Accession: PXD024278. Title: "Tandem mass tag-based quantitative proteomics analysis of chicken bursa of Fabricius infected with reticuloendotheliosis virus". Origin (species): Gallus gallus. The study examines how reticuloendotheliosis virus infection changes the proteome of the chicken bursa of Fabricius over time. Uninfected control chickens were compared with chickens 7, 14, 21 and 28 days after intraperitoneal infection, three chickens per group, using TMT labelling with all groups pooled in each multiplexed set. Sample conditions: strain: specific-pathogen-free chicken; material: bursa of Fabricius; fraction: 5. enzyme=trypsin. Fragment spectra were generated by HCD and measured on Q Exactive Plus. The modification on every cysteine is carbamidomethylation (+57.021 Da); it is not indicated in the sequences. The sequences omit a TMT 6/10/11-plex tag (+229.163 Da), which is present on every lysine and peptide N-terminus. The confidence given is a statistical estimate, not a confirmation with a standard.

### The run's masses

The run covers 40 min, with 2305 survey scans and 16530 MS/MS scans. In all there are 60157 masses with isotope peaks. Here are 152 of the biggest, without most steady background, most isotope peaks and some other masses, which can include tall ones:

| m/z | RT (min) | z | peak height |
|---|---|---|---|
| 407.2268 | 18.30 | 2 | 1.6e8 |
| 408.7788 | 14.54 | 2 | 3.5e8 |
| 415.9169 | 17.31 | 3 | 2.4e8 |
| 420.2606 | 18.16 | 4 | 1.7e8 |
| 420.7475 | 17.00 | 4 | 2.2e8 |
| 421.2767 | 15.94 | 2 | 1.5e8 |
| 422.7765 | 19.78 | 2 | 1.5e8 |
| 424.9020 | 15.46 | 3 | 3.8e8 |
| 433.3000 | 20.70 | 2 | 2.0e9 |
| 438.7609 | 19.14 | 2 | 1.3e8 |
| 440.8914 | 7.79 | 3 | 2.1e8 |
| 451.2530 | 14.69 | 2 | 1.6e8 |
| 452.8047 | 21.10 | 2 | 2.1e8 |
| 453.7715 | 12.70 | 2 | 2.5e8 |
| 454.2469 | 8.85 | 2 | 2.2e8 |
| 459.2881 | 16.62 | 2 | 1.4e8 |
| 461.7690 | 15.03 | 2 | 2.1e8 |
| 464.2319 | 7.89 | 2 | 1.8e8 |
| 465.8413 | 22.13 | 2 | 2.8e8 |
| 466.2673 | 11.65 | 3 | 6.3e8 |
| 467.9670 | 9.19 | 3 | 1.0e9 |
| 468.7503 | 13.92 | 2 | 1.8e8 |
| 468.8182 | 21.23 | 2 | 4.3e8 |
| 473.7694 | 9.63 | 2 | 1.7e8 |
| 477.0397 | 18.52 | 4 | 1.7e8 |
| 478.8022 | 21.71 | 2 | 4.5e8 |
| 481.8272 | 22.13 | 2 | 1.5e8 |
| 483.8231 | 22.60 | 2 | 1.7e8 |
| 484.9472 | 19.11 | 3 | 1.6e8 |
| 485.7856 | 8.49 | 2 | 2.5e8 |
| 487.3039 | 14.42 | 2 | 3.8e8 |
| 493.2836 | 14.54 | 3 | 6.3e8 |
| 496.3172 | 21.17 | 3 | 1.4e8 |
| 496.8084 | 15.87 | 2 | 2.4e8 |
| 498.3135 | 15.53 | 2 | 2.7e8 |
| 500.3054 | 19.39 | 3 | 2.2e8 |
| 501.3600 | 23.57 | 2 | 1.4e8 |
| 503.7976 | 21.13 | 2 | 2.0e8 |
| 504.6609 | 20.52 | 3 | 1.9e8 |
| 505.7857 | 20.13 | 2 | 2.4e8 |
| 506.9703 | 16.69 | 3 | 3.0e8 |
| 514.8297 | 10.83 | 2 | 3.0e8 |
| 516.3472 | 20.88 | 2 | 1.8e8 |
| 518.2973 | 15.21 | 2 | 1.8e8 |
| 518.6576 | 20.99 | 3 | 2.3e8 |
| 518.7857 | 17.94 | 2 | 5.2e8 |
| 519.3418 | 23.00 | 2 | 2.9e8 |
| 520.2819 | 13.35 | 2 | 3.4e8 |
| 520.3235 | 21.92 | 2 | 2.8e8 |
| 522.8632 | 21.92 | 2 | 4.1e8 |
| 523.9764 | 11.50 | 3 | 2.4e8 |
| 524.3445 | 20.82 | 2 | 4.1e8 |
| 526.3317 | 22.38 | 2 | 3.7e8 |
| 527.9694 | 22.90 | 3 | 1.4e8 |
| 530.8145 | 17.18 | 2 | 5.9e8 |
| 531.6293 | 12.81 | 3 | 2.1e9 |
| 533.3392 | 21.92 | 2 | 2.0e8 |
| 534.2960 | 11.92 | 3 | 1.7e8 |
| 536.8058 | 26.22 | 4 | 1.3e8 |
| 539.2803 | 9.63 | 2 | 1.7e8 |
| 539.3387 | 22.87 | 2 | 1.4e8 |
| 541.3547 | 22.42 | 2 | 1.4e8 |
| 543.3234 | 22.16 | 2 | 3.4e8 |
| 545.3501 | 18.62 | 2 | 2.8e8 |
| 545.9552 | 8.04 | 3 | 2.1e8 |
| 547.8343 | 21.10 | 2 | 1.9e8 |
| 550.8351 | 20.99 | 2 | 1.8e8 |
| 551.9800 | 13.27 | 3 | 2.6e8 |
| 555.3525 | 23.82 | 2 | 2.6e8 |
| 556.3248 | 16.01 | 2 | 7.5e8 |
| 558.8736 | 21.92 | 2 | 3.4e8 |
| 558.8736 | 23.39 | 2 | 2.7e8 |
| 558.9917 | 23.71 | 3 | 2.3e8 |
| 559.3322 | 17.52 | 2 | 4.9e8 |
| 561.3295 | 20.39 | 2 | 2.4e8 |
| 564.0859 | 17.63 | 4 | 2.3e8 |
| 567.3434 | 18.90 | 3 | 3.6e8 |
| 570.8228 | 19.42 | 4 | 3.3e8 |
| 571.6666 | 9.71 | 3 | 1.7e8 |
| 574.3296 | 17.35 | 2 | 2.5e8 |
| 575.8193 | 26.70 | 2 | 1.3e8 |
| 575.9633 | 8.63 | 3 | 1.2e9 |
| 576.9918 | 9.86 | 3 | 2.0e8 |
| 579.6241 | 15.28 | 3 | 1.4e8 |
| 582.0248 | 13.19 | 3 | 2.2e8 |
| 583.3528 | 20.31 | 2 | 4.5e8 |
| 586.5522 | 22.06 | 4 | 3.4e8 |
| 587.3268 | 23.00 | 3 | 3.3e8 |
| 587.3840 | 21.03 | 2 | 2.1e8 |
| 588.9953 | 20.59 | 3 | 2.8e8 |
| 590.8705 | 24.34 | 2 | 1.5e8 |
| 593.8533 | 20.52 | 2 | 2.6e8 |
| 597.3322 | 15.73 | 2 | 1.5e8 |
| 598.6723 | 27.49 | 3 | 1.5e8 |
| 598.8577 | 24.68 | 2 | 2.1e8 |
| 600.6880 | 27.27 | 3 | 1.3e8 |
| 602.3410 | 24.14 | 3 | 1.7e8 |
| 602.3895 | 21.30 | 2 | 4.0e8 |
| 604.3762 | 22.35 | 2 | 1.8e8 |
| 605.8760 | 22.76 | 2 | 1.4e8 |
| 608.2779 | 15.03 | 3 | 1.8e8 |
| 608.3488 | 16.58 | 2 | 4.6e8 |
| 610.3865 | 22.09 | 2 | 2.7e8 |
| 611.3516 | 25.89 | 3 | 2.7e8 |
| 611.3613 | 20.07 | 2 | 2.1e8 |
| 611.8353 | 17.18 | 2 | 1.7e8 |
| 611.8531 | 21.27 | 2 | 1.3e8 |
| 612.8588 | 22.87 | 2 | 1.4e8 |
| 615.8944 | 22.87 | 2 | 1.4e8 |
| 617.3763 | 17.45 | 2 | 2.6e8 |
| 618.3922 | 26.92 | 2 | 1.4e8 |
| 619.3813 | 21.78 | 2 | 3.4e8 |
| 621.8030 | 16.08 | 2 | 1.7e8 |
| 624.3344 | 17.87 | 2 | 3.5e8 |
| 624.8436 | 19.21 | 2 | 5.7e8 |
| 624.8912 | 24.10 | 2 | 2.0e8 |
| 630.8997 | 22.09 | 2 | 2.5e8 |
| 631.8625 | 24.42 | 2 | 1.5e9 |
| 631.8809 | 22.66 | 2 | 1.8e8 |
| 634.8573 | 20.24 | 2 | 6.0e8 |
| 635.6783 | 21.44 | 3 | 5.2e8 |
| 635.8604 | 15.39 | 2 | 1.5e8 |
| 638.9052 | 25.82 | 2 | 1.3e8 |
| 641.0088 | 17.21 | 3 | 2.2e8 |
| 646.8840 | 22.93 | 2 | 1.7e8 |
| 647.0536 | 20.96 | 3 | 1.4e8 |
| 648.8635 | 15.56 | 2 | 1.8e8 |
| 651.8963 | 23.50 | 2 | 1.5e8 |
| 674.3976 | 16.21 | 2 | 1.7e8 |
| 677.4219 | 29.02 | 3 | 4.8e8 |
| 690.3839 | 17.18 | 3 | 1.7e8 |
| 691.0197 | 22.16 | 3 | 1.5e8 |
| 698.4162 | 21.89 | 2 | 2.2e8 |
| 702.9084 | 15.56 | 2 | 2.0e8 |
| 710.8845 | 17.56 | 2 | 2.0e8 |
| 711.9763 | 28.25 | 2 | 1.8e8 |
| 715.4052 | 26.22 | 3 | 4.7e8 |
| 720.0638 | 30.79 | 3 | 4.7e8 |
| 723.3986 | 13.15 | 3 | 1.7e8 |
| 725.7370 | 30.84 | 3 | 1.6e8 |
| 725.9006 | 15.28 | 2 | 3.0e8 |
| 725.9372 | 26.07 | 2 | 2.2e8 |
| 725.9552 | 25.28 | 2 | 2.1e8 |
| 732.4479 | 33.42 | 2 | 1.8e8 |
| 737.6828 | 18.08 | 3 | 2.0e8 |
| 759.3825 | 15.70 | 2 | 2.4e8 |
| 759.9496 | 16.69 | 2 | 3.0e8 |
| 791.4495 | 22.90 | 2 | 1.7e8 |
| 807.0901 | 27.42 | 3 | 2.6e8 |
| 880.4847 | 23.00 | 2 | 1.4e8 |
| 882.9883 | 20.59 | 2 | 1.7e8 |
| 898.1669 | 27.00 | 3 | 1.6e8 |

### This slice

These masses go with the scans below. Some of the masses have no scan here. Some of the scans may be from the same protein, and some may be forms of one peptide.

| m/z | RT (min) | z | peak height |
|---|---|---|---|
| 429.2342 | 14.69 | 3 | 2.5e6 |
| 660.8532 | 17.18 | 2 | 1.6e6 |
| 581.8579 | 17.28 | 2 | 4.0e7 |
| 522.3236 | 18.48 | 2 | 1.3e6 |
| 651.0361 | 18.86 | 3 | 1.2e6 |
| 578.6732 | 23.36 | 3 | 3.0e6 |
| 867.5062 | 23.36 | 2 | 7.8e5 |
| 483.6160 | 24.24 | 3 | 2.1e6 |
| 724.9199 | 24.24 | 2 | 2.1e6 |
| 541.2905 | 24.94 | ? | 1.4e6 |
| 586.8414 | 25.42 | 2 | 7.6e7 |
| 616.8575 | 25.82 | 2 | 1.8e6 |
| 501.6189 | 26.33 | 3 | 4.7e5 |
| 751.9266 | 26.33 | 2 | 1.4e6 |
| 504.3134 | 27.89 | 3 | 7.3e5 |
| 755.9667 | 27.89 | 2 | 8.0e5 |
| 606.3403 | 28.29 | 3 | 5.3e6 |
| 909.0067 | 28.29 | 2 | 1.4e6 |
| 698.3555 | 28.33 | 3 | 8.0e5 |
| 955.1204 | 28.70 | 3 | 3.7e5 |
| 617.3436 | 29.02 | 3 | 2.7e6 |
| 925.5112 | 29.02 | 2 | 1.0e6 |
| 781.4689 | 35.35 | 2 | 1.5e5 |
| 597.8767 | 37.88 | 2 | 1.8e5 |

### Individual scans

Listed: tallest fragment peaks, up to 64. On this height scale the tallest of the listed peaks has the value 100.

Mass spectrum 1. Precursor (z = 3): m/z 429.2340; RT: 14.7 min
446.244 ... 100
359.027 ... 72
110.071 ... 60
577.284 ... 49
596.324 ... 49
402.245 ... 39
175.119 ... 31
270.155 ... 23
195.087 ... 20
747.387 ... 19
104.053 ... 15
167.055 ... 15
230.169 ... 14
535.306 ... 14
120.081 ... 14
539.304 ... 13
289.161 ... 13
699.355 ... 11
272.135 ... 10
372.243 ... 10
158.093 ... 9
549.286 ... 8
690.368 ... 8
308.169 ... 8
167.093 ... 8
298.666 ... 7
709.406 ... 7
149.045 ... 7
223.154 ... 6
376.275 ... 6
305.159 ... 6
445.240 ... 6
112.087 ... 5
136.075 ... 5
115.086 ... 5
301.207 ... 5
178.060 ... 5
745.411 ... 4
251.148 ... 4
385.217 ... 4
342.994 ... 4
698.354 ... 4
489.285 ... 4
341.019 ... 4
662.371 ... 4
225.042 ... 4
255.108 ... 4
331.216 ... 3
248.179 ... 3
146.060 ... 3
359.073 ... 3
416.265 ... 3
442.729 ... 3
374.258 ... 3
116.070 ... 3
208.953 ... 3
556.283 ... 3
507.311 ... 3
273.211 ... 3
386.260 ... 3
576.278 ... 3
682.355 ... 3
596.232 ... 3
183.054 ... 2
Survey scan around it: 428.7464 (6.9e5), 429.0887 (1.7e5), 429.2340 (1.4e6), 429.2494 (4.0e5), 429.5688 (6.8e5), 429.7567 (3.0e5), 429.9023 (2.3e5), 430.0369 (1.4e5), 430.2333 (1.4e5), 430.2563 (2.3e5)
Interpretation: TDMIGHINR 0.99
Protein: tRNA (guanine(27)-N(2))-dimethyltransferase (TRMT1L, A0A8V0ZPD7)
Fragment ions:
mz,ion
104.05,M immonium
110.07,H immonium
112.09,R-NH3 immonium
158.09,y1-NH3+
167.09,int(GH-CO)
175.12,y1+
195.09,int(GH)
223.15,int(HI-CO)
230.17,intact tag
251.15,int(HI)
270.16,y4++
272.14,y2-NH3+
289.16,y2+
298.67,y5++
308.17,int(IGH)
331.22,b1+
385.22,y3-NH3+
402.25,y3+
442.73,b6++
446.24,b2+
539.30,y4+
549.29,a3+
577.28,b3+
596.32,y5+
662.37,a4+
690.37,b4+
709.41,y6+
747.39,b5+

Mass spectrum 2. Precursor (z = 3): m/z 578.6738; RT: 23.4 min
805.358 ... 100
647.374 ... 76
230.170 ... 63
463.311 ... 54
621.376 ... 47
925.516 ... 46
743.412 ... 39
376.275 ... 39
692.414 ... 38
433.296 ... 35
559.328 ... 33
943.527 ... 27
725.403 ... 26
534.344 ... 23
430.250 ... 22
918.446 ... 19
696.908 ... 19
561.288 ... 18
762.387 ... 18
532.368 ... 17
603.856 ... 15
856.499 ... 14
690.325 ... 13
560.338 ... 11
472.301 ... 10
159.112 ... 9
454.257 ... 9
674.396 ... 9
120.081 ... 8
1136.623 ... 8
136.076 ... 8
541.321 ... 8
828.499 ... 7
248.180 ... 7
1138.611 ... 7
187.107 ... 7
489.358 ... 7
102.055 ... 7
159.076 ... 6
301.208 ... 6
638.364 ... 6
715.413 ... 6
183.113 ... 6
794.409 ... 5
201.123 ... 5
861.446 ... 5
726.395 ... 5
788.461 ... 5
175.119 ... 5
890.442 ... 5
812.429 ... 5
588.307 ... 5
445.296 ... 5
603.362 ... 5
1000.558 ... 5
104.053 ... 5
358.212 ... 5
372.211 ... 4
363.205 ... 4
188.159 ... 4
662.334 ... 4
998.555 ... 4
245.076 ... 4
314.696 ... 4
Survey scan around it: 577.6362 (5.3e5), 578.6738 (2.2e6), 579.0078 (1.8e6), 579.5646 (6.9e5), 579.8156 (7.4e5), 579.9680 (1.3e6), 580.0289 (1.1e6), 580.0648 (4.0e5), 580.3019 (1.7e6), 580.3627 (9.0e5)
Interpretation: LESPSLSVASASK 0.99
Protein: Pyrroline-5-carboxylate reductase (PYCR1, A0A1D5PKK0)
Fragment ions:
mz,ion
102.06,E immonium
159.08,int(AS)
159.11,int(SV-CO)
183.11,int(SL-H2O)
187.11,int(SV)
201.12,int(SL)
230.17,intact tag
376.28,y1+
445.30,y2-H2O+
463.31,y2+
472.30,b2+
534.34,y3+
541.32,b3-H2O+
559.33,b3+
603.36,y4-H2O+
621.38,y4+
638.36,b4-H2O+
674.40,y5-H2O+
692.41,y5+
715.41,a5+
725.40,b5-H2O+
743.41,b5+
828.50,a6+
856.50,b6+
925.52,b7-H2O+
943.53,b7+

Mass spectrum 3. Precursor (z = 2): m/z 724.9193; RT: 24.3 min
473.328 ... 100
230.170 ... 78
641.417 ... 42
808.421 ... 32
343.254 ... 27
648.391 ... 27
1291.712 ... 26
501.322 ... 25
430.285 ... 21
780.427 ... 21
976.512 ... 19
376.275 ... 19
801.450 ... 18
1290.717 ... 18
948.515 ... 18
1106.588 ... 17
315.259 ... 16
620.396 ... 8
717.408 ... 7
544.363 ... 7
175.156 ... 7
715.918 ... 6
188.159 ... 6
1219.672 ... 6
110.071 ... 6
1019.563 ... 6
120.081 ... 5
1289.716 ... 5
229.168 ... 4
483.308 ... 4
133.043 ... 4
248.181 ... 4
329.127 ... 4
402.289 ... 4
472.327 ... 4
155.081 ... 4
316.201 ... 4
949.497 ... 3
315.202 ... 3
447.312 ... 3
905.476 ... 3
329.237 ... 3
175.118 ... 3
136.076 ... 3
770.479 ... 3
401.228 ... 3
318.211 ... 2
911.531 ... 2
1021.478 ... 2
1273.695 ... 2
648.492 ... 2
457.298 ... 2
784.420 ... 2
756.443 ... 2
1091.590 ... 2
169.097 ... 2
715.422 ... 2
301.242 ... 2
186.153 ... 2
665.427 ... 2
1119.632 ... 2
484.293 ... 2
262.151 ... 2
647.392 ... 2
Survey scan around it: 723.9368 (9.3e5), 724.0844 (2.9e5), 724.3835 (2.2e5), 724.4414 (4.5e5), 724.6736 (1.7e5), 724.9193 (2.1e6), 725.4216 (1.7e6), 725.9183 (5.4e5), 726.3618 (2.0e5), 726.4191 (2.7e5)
Interpretation: LSAFCPAPK 0.99
Protein: Pyrroline-5-carboxylate reductase (PYCR1, A0A1D5PKK0)
Fragment ions:
mz,ion
120.08,F immonium
133.04,C(cam) immonium
169.10,int(PA)
230.17,intact tag
315.26,a1+
329.13,int(CPA)
343.25,b1+
376.28,y1+
401.23,y5++
402.29,a2+
430.29,b2+
473.33,y2+
483.31,b3-H2O+
501.32,b3+
544.36,y3+
620.40,a4+
641.42,y4+
648.39,b4+
715.92,prec-H2O++
780.43,a5+
784.42,y5-NH3+
801.45,y5+
808.42,b5+
905.48,b6+
948.52,y6+
976.51,b7+
1106.59,y8+

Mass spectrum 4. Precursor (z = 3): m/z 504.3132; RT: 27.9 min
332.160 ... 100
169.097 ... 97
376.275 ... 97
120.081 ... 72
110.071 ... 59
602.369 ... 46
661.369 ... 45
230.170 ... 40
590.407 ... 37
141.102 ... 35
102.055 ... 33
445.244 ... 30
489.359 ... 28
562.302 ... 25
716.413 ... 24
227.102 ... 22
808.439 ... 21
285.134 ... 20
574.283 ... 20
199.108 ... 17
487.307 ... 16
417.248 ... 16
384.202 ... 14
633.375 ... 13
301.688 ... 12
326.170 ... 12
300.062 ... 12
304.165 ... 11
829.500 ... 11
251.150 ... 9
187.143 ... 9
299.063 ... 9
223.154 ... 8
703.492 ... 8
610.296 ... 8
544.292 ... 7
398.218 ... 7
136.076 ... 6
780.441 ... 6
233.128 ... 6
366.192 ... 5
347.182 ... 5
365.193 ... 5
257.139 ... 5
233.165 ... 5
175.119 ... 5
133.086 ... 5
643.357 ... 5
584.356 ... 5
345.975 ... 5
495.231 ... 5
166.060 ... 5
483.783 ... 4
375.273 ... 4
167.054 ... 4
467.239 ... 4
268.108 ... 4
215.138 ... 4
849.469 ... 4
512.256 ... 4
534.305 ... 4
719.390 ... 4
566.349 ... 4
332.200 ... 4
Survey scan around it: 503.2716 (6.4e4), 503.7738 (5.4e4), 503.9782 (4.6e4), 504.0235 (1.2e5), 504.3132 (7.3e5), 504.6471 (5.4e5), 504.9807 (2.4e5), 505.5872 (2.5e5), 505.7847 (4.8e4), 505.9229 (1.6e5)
Interpretation: TSGSVFITLK 0.99
Protein: Signal recognition particle 14 kDa protein (SRP14, A0A8V0ZVK0)
Fragment ions:
mz,ion
120.08,F immonium
230.17,intact tag
376.28,y1+
489.36,y2+
534.31,a4+
544.29,b4-H2O+
562.30,b4+
590.41,y3+
633.38,a5+
643.36,b5-H2O+
661.37,b5+
703.49,y4+
780.44,a6+
808.44,b6+

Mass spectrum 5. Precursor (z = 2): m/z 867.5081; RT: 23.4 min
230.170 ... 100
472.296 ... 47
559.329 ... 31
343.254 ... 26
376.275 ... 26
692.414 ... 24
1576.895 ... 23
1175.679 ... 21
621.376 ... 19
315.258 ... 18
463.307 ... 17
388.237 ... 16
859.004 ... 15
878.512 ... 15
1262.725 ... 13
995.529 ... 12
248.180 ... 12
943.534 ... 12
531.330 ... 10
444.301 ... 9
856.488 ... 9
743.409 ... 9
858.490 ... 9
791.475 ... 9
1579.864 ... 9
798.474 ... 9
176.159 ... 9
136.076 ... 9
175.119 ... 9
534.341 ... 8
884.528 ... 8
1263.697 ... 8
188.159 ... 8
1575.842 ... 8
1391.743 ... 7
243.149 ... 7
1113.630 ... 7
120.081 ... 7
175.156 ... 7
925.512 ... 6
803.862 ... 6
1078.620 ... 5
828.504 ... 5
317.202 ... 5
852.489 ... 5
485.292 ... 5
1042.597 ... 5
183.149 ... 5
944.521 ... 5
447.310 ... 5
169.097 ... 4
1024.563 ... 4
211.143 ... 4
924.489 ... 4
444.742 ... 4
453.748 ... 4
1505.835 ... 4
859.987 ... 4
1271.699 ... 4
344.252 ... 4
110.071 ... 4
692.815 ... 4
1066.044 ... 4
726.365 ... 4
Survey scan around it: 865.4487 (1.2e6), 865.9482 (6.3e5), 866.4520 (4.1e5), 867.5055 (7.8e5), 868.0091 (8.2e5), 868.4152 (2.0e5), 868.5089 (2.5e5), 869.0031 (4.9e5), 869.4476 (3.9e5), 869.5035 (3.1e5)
The same neutral mass as scan 2, in a different charge state and at about the same time. Recurring here: that scan's b5+, b6+, b7+, y1+, y2+, y3+, y4+ and y5+.
Interpretation: LESPSLSVASASK 0.99
Protein: Pyrroline-5-carboxylate reductase (PYCR1, A0A1D5PKK0)
Fragment ions:
mz,ion
230.17,intact tag
315.26,a1+
343.25,b1+
376.28,y1+
444.30,a2+
463.31,y2+
472.30,b2+
531.33,a3+
534.34,y3+
559.33,b3+
621.38,y4+
692.41,y5+
743.41,b5+
791.48,y6+
828.50,a6+
856.49,b6+
858.49,prec-H2O++
859.00,prec-NH3++
878.51,y7+
925.51,b7-H2O+
943.53,b7+
1042.60,b8+
1078.62,y9+
1113.63,b9+
1175.68,y10+
1262.73,y11+
1271.70,b11+
1391.74,y12+

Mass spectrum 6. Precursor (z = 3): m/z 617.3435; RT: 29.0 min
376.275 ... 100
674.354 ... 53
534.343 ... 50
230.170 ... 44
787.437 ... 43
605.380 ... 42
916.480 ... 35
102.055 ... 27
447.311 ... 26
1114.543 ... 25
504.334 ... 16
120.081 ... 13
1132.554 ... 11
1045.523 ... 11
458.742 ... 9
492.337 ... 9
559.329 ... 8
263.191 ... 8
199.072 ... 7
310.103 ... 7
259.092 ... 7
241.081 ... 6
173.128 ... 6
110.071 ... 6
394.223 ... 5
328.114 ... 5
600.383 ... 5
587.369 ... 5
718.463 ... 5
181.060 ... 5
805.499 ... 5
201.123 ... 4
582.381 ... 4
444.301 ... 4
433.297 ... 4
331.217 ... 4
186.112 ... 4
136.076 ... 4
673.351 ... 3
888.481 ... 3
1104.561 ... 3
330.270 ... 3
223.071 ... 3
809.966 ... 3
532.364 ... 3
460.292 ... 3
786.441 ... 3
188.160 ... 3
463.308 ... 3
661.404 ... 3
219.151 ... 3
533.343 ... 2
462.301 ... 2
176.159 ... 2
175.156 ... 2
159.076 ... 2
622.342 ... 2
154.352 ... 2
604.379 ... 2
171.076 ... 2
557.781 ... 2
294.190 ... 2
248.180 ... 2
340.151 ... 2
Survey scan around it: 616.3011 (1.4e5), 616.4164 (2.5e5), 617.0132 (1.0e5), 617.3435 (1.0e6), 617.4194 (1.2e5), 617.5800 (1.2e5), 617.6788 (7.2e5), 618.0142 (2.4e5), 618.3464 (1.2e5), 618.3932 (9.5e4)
Interpretation: TIDDLEESLASAK 0.99
Protein: Tropomyosin 2 (TPM2, A0A8V0Y7H5)
Fragment ions:
mz,ion
102.06,E immonium
159.08,int(AS)
173.13,int(SL-CO)
201.12,int(SL)
230.17,intact tag
241.08,int(EE-H2O)
259.09,int(EE)
294.19,y4-H2O++
331.22,b1+
376.28,y1+
444.30,b2+
447.31,y2+
534.34,y3+
559.33,b3+
587.37,y4-H2O+
605.38,y4+
674.35,b4+
718.46,y5+
787.44,b5+
805.50,y6+
888.48,a6+
916.48,b6+
1045.52,b7+
1104.56,a8+
1114.54,b8-H2O+
1132.55,b8+

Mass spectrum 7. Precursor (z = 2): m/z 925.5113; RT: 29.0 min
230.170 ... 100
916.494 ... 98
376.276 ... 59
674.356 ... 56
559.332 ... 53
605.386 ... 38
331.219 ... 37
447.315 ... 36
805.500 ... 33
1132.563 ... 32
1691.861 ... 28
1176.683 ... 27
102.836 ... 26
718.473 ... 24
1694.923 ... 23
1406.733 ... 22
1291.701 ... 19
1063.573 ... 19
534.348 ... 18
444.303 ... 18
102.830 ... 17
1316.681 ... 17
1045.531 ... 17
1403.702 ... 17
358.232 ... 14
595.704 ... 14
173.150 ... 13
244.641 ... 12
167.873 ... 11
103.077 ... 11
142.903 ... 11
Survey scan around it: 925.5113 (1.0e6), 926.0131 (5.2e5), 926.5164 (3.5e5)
Same neutral mass as scan 6, at another charge and at about the same time. Recurring here: scan 6's b7+, b8+, y1+, y2+, y3+, y4+, y5+ and y6+.
Interpretation: TIDDLEESLASAK 0.99
Protein: Tropomyosin 2 (TPM2, A0A8V0Y7H5)
Fragment ions:
mz,ion
230.17,intact tag
331.22,b1+
376.28,y1+
444.30,b2+
447.32,y2+
534.35,y3+
559.33,b3+
605.39,y4+
674.36,b4+
718.47,y5+
805.50,y6+
916.49,b6+
1045.53,b7+
1063.57,y8+
1132.56,b8+
1176.68,y9+
1291.70,y10+
1316.68,b10+
1403.70,b11+
1406.73,y11+

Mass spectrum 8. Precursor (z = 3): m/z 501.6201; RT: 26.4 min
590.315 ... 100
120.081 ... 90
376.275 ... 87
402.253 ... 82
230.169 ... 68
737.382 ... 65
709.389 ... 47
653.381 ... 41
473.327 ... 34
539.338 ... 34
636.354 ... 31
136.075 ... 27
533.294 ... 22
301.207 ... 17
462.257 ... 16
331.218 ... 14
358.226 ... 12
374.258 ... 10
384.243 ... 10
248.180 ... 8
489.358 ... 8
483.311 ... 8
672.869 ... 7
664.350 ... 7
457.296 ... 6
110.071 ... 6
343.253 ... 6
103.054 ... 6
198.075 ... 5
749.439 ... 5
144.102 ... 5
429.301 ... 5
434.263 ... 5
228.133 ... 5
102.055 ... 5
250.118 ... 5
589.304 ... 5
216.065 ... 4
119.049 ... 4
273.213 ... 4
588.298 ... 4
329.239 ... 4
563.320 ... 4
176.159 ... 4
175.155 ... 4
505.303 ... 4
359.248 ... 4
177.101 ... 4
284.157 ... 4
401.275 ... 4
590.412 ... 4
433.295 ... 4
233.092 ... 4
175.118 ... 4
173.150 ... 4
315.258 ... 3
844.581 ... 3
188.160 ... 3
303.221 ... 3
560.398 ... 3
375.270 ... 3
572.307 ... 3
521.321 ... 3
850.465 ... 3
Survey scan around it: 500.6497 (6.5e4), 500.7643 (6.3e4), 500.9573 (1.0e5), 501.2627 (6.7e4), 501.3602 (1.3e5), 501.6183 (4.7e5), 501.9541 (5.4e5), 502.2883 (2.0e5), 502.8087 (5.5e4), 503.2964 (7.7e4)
Interpretation: TMAGFINYK 0.99
Protein: Trafficking protein particle complex subunit 11 (TRAPPC11, Q5ZI89)
Fragment ions:
mz,ion
120.08,F immonium
136.08,Y immonium
228.13,int(IN)
230.17,intact tag
303.22,a1+
331.22,b1+
359.25,y1-NH3+
376.28,y1+
434.26,a2+
462.26,b2+
505.30,a3+
533.29,b3+
539.34,y2+
572.31,b4-H2O+
590.32,b4+
636.35,y3-NH3+
653.38,y3+
709.39,a5+
737.38,b5+
749.44,y4-NH3+
850.47,b6+

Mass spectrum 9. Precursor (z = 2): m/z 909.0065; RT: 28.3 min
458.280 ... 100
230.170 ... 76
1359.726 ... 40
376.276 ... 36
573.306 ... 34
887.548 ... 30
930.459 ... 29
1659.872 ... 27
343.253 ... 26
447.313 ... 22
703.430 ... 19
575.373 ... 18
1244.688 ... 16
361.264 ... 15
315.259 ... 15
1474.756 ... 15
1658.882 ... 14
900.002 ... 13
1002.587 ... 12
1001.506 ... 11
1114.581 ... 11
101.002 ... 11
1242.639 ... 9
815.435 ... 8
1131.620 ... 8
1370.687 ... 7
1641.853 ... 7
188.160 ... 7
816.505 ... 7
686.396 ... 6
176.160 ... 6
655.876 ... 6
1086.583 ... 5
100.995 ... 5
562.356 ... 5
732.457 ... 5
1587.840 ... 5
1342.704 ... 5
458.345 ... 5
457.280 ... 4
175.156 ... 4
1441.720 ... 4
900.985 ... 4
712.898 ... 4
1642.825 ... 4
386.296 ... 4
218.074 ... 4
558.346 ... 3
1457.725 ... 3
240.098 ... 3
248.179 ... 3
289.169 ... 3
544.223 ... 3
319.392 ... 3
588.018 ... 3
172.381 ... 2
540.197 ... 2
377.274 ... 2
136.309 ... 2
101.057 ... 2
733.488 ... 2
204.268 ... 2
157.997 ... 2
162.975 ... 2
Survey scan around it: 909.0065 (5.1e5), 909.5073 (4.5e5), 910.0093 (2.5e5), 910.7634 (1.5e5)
Interpretation: LN[Deamidated]DLEDALQQAK 0.99
Protein: Keratin, type II cytoskeletal 1 (KRT1, P04264, Homo sapiens) (or a close relative), a common contaminant
Fragment ions:
mz,ion
230.17,intact tag
315.26,a1+
343.25,b1+
376.28,y1+
447.31,y2+
458.28,b2+
558.35,y3-NH3+
573.31,b3+
575.37,y3+
686.40,b4+
703.43,y4+
815.44,b5+
816.51,y5+
887.55,y6+
900.00,prec-H2O++
930.46,b6+
1001.51,b7+
1002.59,y7+
1086.58,a8+
1114.58,b8+
1131.62,y8+
1242.64,b9+
1244.69,y9+
1342.70,y10-NH3+
1359.73,y10+
1370.69,b10+
1441.72,b11+
1457.73,y11-NH3+
1474.76,y11+

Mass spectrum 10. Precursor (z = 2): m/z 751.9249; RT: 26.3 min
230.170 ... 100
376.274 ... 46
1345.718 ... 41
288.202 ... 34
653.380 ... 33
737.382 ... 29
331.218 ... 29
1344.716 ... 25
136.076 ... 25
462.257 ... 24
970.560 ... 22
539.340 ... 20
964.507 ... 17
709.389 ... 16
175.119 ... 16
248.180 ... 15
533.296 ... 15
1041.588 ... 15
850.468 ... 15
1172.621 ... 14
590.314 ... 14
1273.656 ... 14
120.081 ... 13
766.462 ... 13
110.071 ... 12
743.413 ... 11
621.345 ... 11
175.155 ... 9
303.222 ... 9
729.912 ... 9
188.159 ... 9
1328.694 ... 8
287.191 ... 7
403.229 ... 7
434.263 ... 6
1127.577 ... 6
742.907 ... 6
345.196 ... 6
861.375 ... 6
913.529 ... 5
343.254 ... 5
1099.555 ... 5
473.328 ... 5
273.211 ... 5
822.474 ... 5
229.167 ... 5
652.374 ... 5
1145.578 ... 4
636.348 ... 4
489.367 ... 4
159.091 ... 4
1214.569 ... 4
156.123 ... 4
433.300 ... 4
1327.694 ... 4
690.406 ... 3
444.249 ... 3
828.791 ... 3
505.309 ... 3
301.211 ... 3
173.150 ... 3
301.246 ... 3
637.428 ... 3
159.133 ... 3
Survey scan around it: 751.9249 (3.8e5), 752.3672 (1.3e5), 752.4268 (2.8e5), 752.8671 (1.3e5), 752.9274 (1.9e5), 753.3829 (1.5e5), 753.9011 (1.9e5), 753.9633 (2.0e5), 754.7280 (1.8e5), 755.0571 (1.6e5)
The same neutral mass as scan 8, at another charge and at about the same time. The peaks in common include that scan's b2+, b3+, b4+, b5+, b6+, y1+, y2+ and y3+.
Interpretation: TMAGFINYK 0.99
Protein: Trafficking protein particle complex subunit 11 (TRAPPC11, Q5ZI89)
Fragment ions:
mz,ion
120.08,F immonium
136.08,Y immonium
230.17,intact tag
303.22,a1+
331.22,b1+
376.27,y1+
434.26,a2+
444.25,b2-H2O+
462.26,b2+
533.30,b3+
539.34,y2+
590.31,b4+
636.35,y3-NH3+
653.38,y3+
709.39,a5+
737.38,b5+
742.91,prec-H2O++
743.41,prec-NH3++
766.46,y4+
822.47,a6+
850.47,b6+
913.53,y5+
964.51,b7+
970.56,y6+
1041.59,y7+
1127.58,b8+
1172.62,y8+

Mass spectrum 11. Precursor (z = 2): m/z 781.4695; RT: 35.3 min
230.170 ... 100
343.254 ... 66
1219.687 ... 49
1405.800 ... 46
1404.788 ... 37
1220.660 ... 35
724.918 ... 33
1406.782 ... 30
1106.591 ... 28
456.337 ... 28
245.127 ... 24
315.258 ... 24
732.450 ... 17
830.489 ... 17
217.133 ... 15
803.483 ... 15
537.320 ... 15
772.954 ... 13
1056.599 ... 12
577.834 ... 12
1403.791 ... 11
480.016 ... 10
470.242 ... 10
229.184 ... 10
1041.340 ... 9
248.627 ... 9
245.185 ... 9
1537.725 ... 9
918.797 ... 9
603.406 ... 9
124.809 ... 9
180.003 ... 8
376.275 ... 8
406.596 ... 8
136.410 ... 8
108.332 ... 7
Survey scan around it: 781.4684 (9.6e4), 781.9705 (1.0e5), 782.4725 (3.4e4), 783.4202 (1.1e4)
Interpretation: unknown

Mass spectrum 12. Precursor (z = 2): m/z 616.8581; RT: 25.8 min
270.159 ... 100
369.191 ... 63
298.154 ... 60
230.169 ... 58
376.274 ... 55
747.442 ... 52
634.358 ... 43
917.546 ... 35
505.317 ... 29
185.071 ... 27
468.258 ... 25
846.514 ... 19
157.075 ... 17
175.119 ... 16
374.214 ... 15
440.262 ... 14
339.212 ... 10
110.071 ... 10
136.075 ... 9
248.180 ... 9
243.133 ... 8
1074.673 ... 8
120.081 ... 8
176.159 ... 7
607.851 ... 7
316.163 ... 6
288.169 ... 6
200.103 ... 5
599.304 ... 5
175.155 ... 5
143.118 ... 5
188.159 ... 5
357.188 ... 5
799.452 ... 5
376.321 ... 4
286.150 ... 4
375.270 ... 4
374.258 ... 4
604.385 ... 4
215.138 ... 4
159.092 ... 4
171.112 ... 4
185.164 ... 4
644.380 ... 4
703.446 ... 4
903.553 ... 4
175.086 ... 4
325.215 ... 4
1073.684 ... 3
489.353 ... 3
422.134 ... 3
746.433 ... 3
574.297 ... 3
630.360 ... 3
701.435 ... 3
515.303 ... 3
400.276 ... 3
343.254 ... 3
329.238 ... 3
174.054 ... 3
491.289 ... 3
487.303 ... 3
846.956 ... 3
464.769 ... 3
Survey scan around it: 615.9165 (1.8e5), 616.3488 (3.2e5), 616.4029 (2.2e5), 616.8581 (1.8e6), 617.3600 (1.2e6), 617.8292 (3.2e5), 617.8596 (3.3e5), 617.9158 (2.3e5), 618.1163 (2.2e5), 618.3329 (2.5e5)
Interpretation: unknown

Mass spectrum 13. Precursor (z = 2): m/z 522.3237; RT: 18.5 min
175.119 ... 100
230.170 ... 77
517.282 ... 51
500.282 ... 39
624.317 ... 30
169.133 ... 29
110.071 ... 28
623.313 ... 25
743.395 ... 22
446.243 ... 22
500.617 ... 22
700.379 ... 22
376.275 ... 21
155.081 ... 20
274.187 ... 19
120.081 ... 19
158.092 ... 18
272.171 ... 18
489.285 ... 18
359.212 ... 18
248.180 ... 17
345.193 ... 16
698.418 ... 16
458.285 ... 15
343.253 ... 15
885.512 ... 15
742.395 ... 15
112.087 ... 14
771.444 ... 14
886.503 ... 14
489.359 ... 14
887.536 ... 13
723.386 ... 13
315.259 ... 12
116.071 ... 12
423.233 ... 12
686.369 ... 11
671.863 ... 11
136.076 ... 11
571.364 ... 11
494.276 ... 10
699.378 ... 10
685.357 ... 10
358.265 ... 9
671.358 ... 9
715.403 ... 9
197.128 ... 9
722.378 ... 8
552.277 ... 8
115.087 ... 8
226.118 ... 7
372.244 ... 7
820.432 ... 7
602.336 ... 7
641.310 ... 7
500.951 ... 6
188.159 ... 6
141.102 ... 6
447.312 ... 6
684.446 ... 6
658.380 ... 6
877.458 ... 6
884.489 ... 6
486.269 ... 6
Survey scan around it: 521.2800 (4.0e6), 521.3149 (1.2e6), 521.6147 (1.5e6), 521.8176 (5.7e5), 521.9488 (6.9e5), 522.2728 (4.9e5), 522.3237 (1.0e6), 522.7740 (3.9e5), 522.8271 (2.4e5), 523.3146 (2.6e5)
Interpretation: VEIINAR 0.45; or DILLQGR 0.25; or another sequence or form 0.30
Protein: Glutathione hydrolase (GGT2, A0A8V1A0P1), if the peptide is right
Fragment ions under the best match:
mz,ion
112.09,R-NH3 immonium
158.09,y1-NH3+
175.12,y1+
230.17,intact tag
458.29,b2+
571.36,b3+
684.45,b4+
715.40,y6+
Probable second peptide in the scan: ESAPAGPVAETFR, charge 3, m/z 520.95; its peaks: y3+ 423.23, b2+ 446.24, b3+ 517.28, y4+ 552.28, y5+ 623.31, y6+ 722.38, b6+ 742.40

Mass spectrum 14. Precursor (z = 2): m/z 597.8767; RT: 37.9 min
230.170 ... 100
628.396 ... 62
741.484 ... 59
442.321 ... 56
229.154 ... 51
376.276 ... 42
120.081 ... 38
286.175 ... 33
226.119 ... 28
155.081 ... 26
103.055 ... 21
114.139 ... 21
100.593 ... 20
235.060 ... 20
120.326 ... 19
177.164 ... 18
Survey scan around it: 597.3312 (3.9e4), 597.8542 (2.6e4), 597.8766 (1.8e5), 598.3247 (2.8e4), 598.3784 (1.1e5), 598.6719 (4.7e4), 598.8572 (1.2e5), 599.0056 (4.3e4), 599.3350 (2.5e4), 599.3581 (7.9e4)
Interpretation: VLWIPAGPL 0.99
Protein: Discs large MAGUK scaffold protein 5 (DLG5, A0A8V0ZNH6)
Fragment ions:
mz,ion
155.08,int(GP)
226.12,int(PAG)
229.15,y2+
230.17,intact tag
286.18,y3+
442.32,b2+
628.40,b3+
741.48,b4+

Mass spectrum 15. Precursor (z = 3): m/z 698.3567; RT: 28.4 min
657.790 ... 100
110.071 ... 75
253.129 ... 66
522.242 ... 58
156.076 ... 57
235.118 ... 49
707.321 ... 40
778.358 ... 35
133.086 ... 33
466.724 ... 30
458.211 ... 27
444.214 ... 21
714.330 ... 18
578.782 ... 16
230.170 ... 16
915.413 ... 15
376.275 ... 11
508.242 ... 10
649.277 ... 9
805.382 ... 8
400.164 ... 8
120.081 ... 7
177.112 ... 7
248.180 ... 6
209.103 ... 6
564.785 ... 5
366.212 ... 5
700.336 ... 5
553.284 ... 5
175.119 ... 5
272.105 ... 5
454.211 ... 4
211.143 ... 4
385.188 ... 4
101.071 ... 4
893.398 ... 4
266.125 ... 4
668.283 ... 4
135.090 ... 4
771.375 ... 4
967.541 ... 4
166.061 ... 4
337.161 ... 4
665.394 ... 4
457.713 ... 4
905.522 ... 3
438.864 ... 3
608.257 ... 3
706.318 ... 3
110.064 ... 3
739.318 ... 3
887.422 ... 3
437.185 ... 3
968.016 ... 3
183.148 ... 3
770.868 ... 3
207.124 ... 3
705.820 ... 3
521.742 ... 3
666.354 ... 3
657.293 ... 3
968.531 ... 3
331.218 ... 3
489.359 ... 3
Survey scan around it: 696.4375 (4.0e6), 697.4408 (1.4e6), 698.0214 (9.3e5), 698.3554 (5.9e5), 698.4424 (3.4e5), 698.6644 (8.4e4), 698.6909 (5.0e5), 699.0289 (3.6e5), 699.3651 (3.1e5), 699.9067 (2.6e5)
Interpretation: none found

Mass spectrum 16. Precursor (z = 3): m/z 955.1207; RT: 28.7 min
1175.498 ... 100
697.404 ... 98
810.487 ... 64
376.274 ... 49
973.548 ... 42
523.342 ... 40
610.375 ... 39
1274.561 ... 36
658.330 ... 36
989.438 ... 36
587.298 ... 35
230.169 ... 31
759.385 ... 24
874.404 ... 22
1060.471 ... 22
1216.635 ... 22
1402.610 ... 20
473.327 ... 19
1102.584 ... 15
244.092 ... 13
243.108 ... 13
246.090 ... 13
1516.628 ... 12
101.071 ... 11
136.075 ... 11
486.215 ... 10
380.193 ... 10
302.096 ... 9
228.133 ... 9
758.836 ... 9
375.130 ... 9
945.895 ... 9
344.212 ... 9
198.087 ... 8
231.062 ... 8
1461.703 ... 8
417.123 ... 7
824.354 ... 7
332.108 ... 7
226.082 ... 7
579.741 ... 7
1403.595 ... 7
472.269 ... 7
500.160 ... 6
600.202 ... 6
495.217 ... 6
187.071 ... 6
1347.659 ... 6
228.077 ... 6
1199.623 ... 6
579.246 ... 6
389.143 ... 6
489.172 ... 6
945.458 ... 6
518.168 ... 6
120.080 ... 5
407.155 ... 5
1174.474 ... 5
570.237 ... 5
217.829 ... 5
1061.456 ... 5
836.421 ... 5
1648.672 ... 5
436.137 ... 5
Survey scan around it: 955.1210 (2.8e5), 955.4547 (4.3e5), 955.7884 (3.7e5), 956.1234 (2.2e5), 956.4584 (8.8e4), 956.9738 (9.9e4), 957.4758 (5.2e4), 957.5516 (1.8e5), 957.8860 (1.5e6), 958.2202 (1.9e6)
Interpretation: NQDATDDADVQNMNEYLSSFK 0.99
Protein: Chromodomain helicase DNA binding protein 3 (LOC107050721, A0A8V0X6P8)
Fragment ions:
mz,ion
101.07,Q immonium
120.08,F immonium
136.08,Y immonium
187.07,int(DA)
228.13,int(VQ)
230.17,intact tag
231.06,int(DD)
243.11,int(QN)
244.09,int(QD)
246.09,int(NM)
302.10,int(DDA)
332.11,int(TDD)
344.21,b1+
375.13,int(MNE)
376.27,y1+
389.14,int(NEY-H2O)
407.16,int(NEY)
417.12,int(DDAD)
472.27,b2+
489.17,int(NMNE)
523.34,y2+
587.30,b3+
610.38,y3+
658.33,b4+
697.40,y4+
759.39,b5+
810.49,y5+
836.42,y12-NH3++
874.40,b6+
973.55,y6+
989.44,b7+
1060.47,b8+
1102.58,y7+
1175.50,b9+
1199.62,y8-NH3+
1216.64,y8+
1274.56,b10+
1347.66,y9+
1402.61,b11+
1461.70,y10+

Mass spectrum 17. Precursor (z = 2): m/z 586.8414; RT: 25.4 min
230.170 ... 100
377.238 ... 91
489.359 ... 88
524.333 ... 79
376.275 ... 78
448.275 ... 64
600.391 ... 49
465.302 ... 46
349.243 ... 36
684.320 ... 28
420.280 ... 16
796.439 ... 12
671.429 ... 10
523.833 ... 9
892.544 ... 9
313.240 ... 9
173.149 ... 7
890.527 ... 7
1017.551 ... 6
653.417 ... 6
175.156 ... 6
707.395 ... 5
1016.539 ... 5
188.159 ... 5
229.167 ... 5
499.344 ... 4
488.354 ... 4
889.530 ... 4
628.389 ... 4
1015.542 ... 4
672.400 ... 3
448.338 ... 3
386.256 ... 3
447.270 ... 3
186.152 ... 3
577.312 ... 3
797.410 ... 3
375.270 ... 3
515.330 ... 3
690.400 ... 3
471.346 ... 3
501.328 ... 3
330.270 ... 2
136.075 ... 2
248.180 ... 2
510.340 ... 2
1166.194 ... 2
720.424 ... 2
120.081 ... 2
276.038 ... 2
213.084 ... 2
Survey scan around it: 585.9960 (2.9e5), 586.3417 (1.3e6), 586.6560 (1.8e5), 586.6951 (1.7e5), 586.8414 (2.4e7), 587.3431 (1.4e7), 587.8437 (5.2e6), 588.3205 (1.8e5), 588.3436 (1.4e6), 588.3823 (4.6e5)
Interpretation: none found

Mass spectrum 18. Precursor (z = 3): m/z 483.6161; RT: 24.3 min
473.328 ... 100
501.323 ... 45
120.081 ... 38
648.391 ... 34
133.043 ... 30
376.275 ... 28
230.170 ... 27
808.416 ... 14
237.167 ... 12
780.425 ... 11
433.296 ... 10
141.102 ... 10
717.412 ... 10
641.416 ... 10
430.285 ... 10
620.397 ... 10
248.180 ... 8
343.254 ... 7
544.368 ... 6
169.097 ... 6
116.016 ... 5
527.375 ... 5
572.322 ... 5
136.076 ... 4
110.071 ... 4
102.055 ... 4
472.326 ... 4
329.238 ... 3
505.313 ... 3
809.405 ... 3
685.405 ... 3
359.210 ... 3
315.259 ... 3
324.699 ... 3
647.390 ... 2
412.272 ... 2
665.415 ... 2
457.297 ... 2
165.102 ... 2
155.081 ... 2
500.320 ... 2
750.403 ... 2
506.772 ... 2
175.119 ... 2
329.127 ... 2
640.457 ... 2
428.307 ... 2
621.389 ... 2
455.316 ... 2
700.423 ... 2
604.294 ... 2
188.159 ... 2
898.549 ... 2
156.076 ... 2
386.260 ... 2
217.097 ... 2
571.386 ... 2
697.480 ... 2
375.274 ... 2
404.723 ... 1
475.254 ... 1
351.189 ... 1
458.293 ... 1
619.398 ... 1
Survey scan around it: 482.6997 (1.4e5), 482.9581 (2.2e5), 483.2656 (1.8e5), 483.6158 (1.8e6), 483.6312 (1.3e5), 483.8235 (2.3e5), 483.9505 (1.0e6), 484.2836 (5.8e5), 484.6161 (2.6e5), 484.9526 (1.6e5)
Same neutral mass as scan 3, at another charge and at about the same time. Shared peaks include scan 3's b2+, b3+, b4+, b5+, y1+, y2+, y3+ and y4+.
Interpretation: LSAFCPAPK 0.99
Protein: Pyrroline-5-carboxylate reductase (PYCR1, A0A1D5PKK0)
Fragment ions:
mz,ion
120.08,F immonium
133.04,C(cam) immonium
141.10,int(PA-CO)
169.10,int(PA)
230.17,intact tag
237.17,y2++
315.26,a1+
329.13,int(CPA)
343.25,b1+
376.28,y1+
412.27,b2-H2O+
430.29,b2+
455.32,y2-H2O+
473.33,y2+
501.32,b3+
544.37,y3+
620.40,a4+
641.42,y4+
648.39,b4+
780.43,a5+
808.42,b5+

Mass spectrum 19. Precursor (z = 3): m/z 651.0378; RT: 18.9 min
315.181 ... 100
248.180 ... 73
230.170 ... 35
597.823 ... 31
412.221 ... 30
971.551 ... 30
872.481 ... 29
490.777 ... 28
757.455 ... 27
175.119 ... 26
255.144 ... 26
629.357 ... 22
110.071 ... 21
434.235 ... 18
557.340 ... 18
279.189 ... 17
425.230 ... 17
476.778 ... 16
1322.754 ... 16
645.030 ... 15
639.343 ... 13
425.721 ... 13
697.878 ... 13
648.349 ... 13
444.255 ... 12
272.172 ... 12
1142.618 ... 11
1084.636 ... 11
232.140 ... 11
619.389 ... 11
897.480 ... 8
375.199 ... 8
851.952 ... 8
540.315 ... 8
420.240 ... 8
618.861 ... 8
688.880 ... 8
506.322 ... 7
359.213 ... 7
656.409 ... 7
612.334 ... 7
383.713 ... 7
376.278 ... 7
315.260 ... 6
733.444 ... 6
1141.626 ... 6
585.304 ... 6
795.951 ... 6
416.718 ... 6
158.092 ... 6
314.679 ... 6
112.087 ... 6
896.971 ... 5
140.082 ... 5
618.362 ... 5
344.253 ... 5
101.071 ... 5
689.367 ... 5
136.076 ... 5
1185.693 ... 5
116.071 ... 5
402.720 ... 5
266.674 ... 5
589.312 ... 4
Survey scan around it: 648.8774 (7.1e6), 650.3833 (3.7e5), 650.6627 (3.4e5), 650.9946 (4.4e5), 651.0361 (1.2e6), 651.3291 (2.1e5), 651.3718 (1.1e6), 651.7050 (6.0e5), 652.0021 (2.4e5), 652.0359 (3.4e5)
Interpretation: RQDHTIVDTVLTAPR 0.99
Protein: Integrin beta (ITGB4, A0A8V1AKU8)
Fragment ions:
mz,ion
101.07,Q immonium
110.07,H immonium
112.09,R-NH3 immonium
158.09,y1-NH3+
175.12,y1+
230.17,intact tag
255.14,y2-NH3+
272.17,y2+
315.18,b3++
375.20,b4-NH3++
383.71,b4++
425.23,b5-H2O++
425.72,b5-NH3++
434.24,b5++
444.26,y4+
490.78,b6++
540.32,b7++
557.34,y5+
589.31,b8-NH3++
597.82,b8++
612.33,b3-NH3+
629.36,b3+
639.34,b9-H2O++
645.03,prec-H2O+++
648.35,b9++
656.41,y6+
688.88,b10-H2O++
689.37,b10-NH3++
697.88,b10++
757.46,y7+
795.95,b12-H2O++
872.48,y8+
971.55,y9+
1084.64,y10+
1185.69,y11+
1322.75,y12+

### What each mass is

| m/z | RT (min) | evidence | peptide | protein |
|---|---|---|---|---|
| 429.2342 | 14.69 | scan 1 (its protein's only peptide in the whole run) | TDMIGHINR | TRMT1L (rests on one peptide) |
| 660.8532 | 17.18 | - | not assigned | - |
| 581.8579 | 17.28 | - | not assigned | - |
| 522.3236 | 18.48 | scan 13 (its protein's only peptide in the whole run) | VEIINAR (only a guess) | GGT2, if the peptide is right (rests on one peptide) |
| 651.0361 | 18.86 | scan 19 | RQDHTIVDTVLTAPR | ITGB4 |
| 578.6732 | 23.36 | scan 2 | LESPSLSVASASK | PYCR1 |
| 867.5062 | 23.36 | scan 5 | LESPSLSVASASK | PYCR1 |
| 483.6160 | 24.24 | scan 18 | LSAFCPAPK | PYCR1 |
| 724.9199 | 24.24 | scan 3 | LSAFCPAPK | PYCR1 |
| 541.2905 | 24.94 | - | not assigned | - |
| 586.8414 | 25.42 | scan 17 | not assigned | - |
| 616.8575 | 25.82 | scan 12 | not assigned | - |
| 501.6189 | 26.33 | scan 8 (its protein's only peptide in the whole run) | TMAGFINYK | TRAPPC11 (rests on one peptide) |
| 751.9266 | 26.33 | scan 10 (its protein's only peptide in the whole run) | TMAGFINYK | TRAPPC11 (rests on one peptide) |
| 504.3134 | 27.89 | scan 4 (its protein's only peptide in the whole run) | TSGSVFITLK | SRP14 (rests on one peptide) |
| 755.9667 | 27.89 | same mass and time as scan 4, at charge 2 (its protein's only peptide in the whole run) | TSGSVFITLK | SRP14 (rests on one peptide) |
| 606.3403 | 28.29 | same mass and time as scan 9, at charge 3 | LN[Deamidated]DLEDALQQAK | KRT1 of Homo sapiens (or a close relative), a contaminant |
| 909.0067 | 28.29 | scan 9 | LN[Deamidated]DLEDALQQAK | KRT1 of Homo sapiens (or a close relative), a contaminant |
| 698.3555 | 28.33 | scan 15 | not assigned | - |
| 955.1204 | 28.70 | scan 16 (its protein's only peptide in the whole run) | NQDATDDADVQNMNEYLSSFK | Chromodomain helicase DNA binding protein 3 (A0A8V0X6P8) (rests on one peptide) |
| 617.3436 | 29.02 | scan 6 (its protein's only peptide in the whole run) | TIDDLEESLASAK | TPM2 (rests on one peptide) |
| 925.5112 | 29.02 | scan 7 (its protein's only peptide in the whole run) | TIDDLEESLASAK | TPM2 (rests on one peptide) |
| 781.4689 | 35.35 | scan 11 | not assigned | - |
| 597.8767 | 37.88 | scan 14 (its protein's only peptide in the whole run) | VLWIPAGPL | DLG5 (rests on one peptide) |

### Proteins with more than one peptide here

- Scans 2, 3, 5 and 18: 2 peptides of Pyrroline-5-carboxylate reductase (PYCR1, A0A1D5PKK0). These scans cover residues 108-116 and 292-304 of its 318 residues.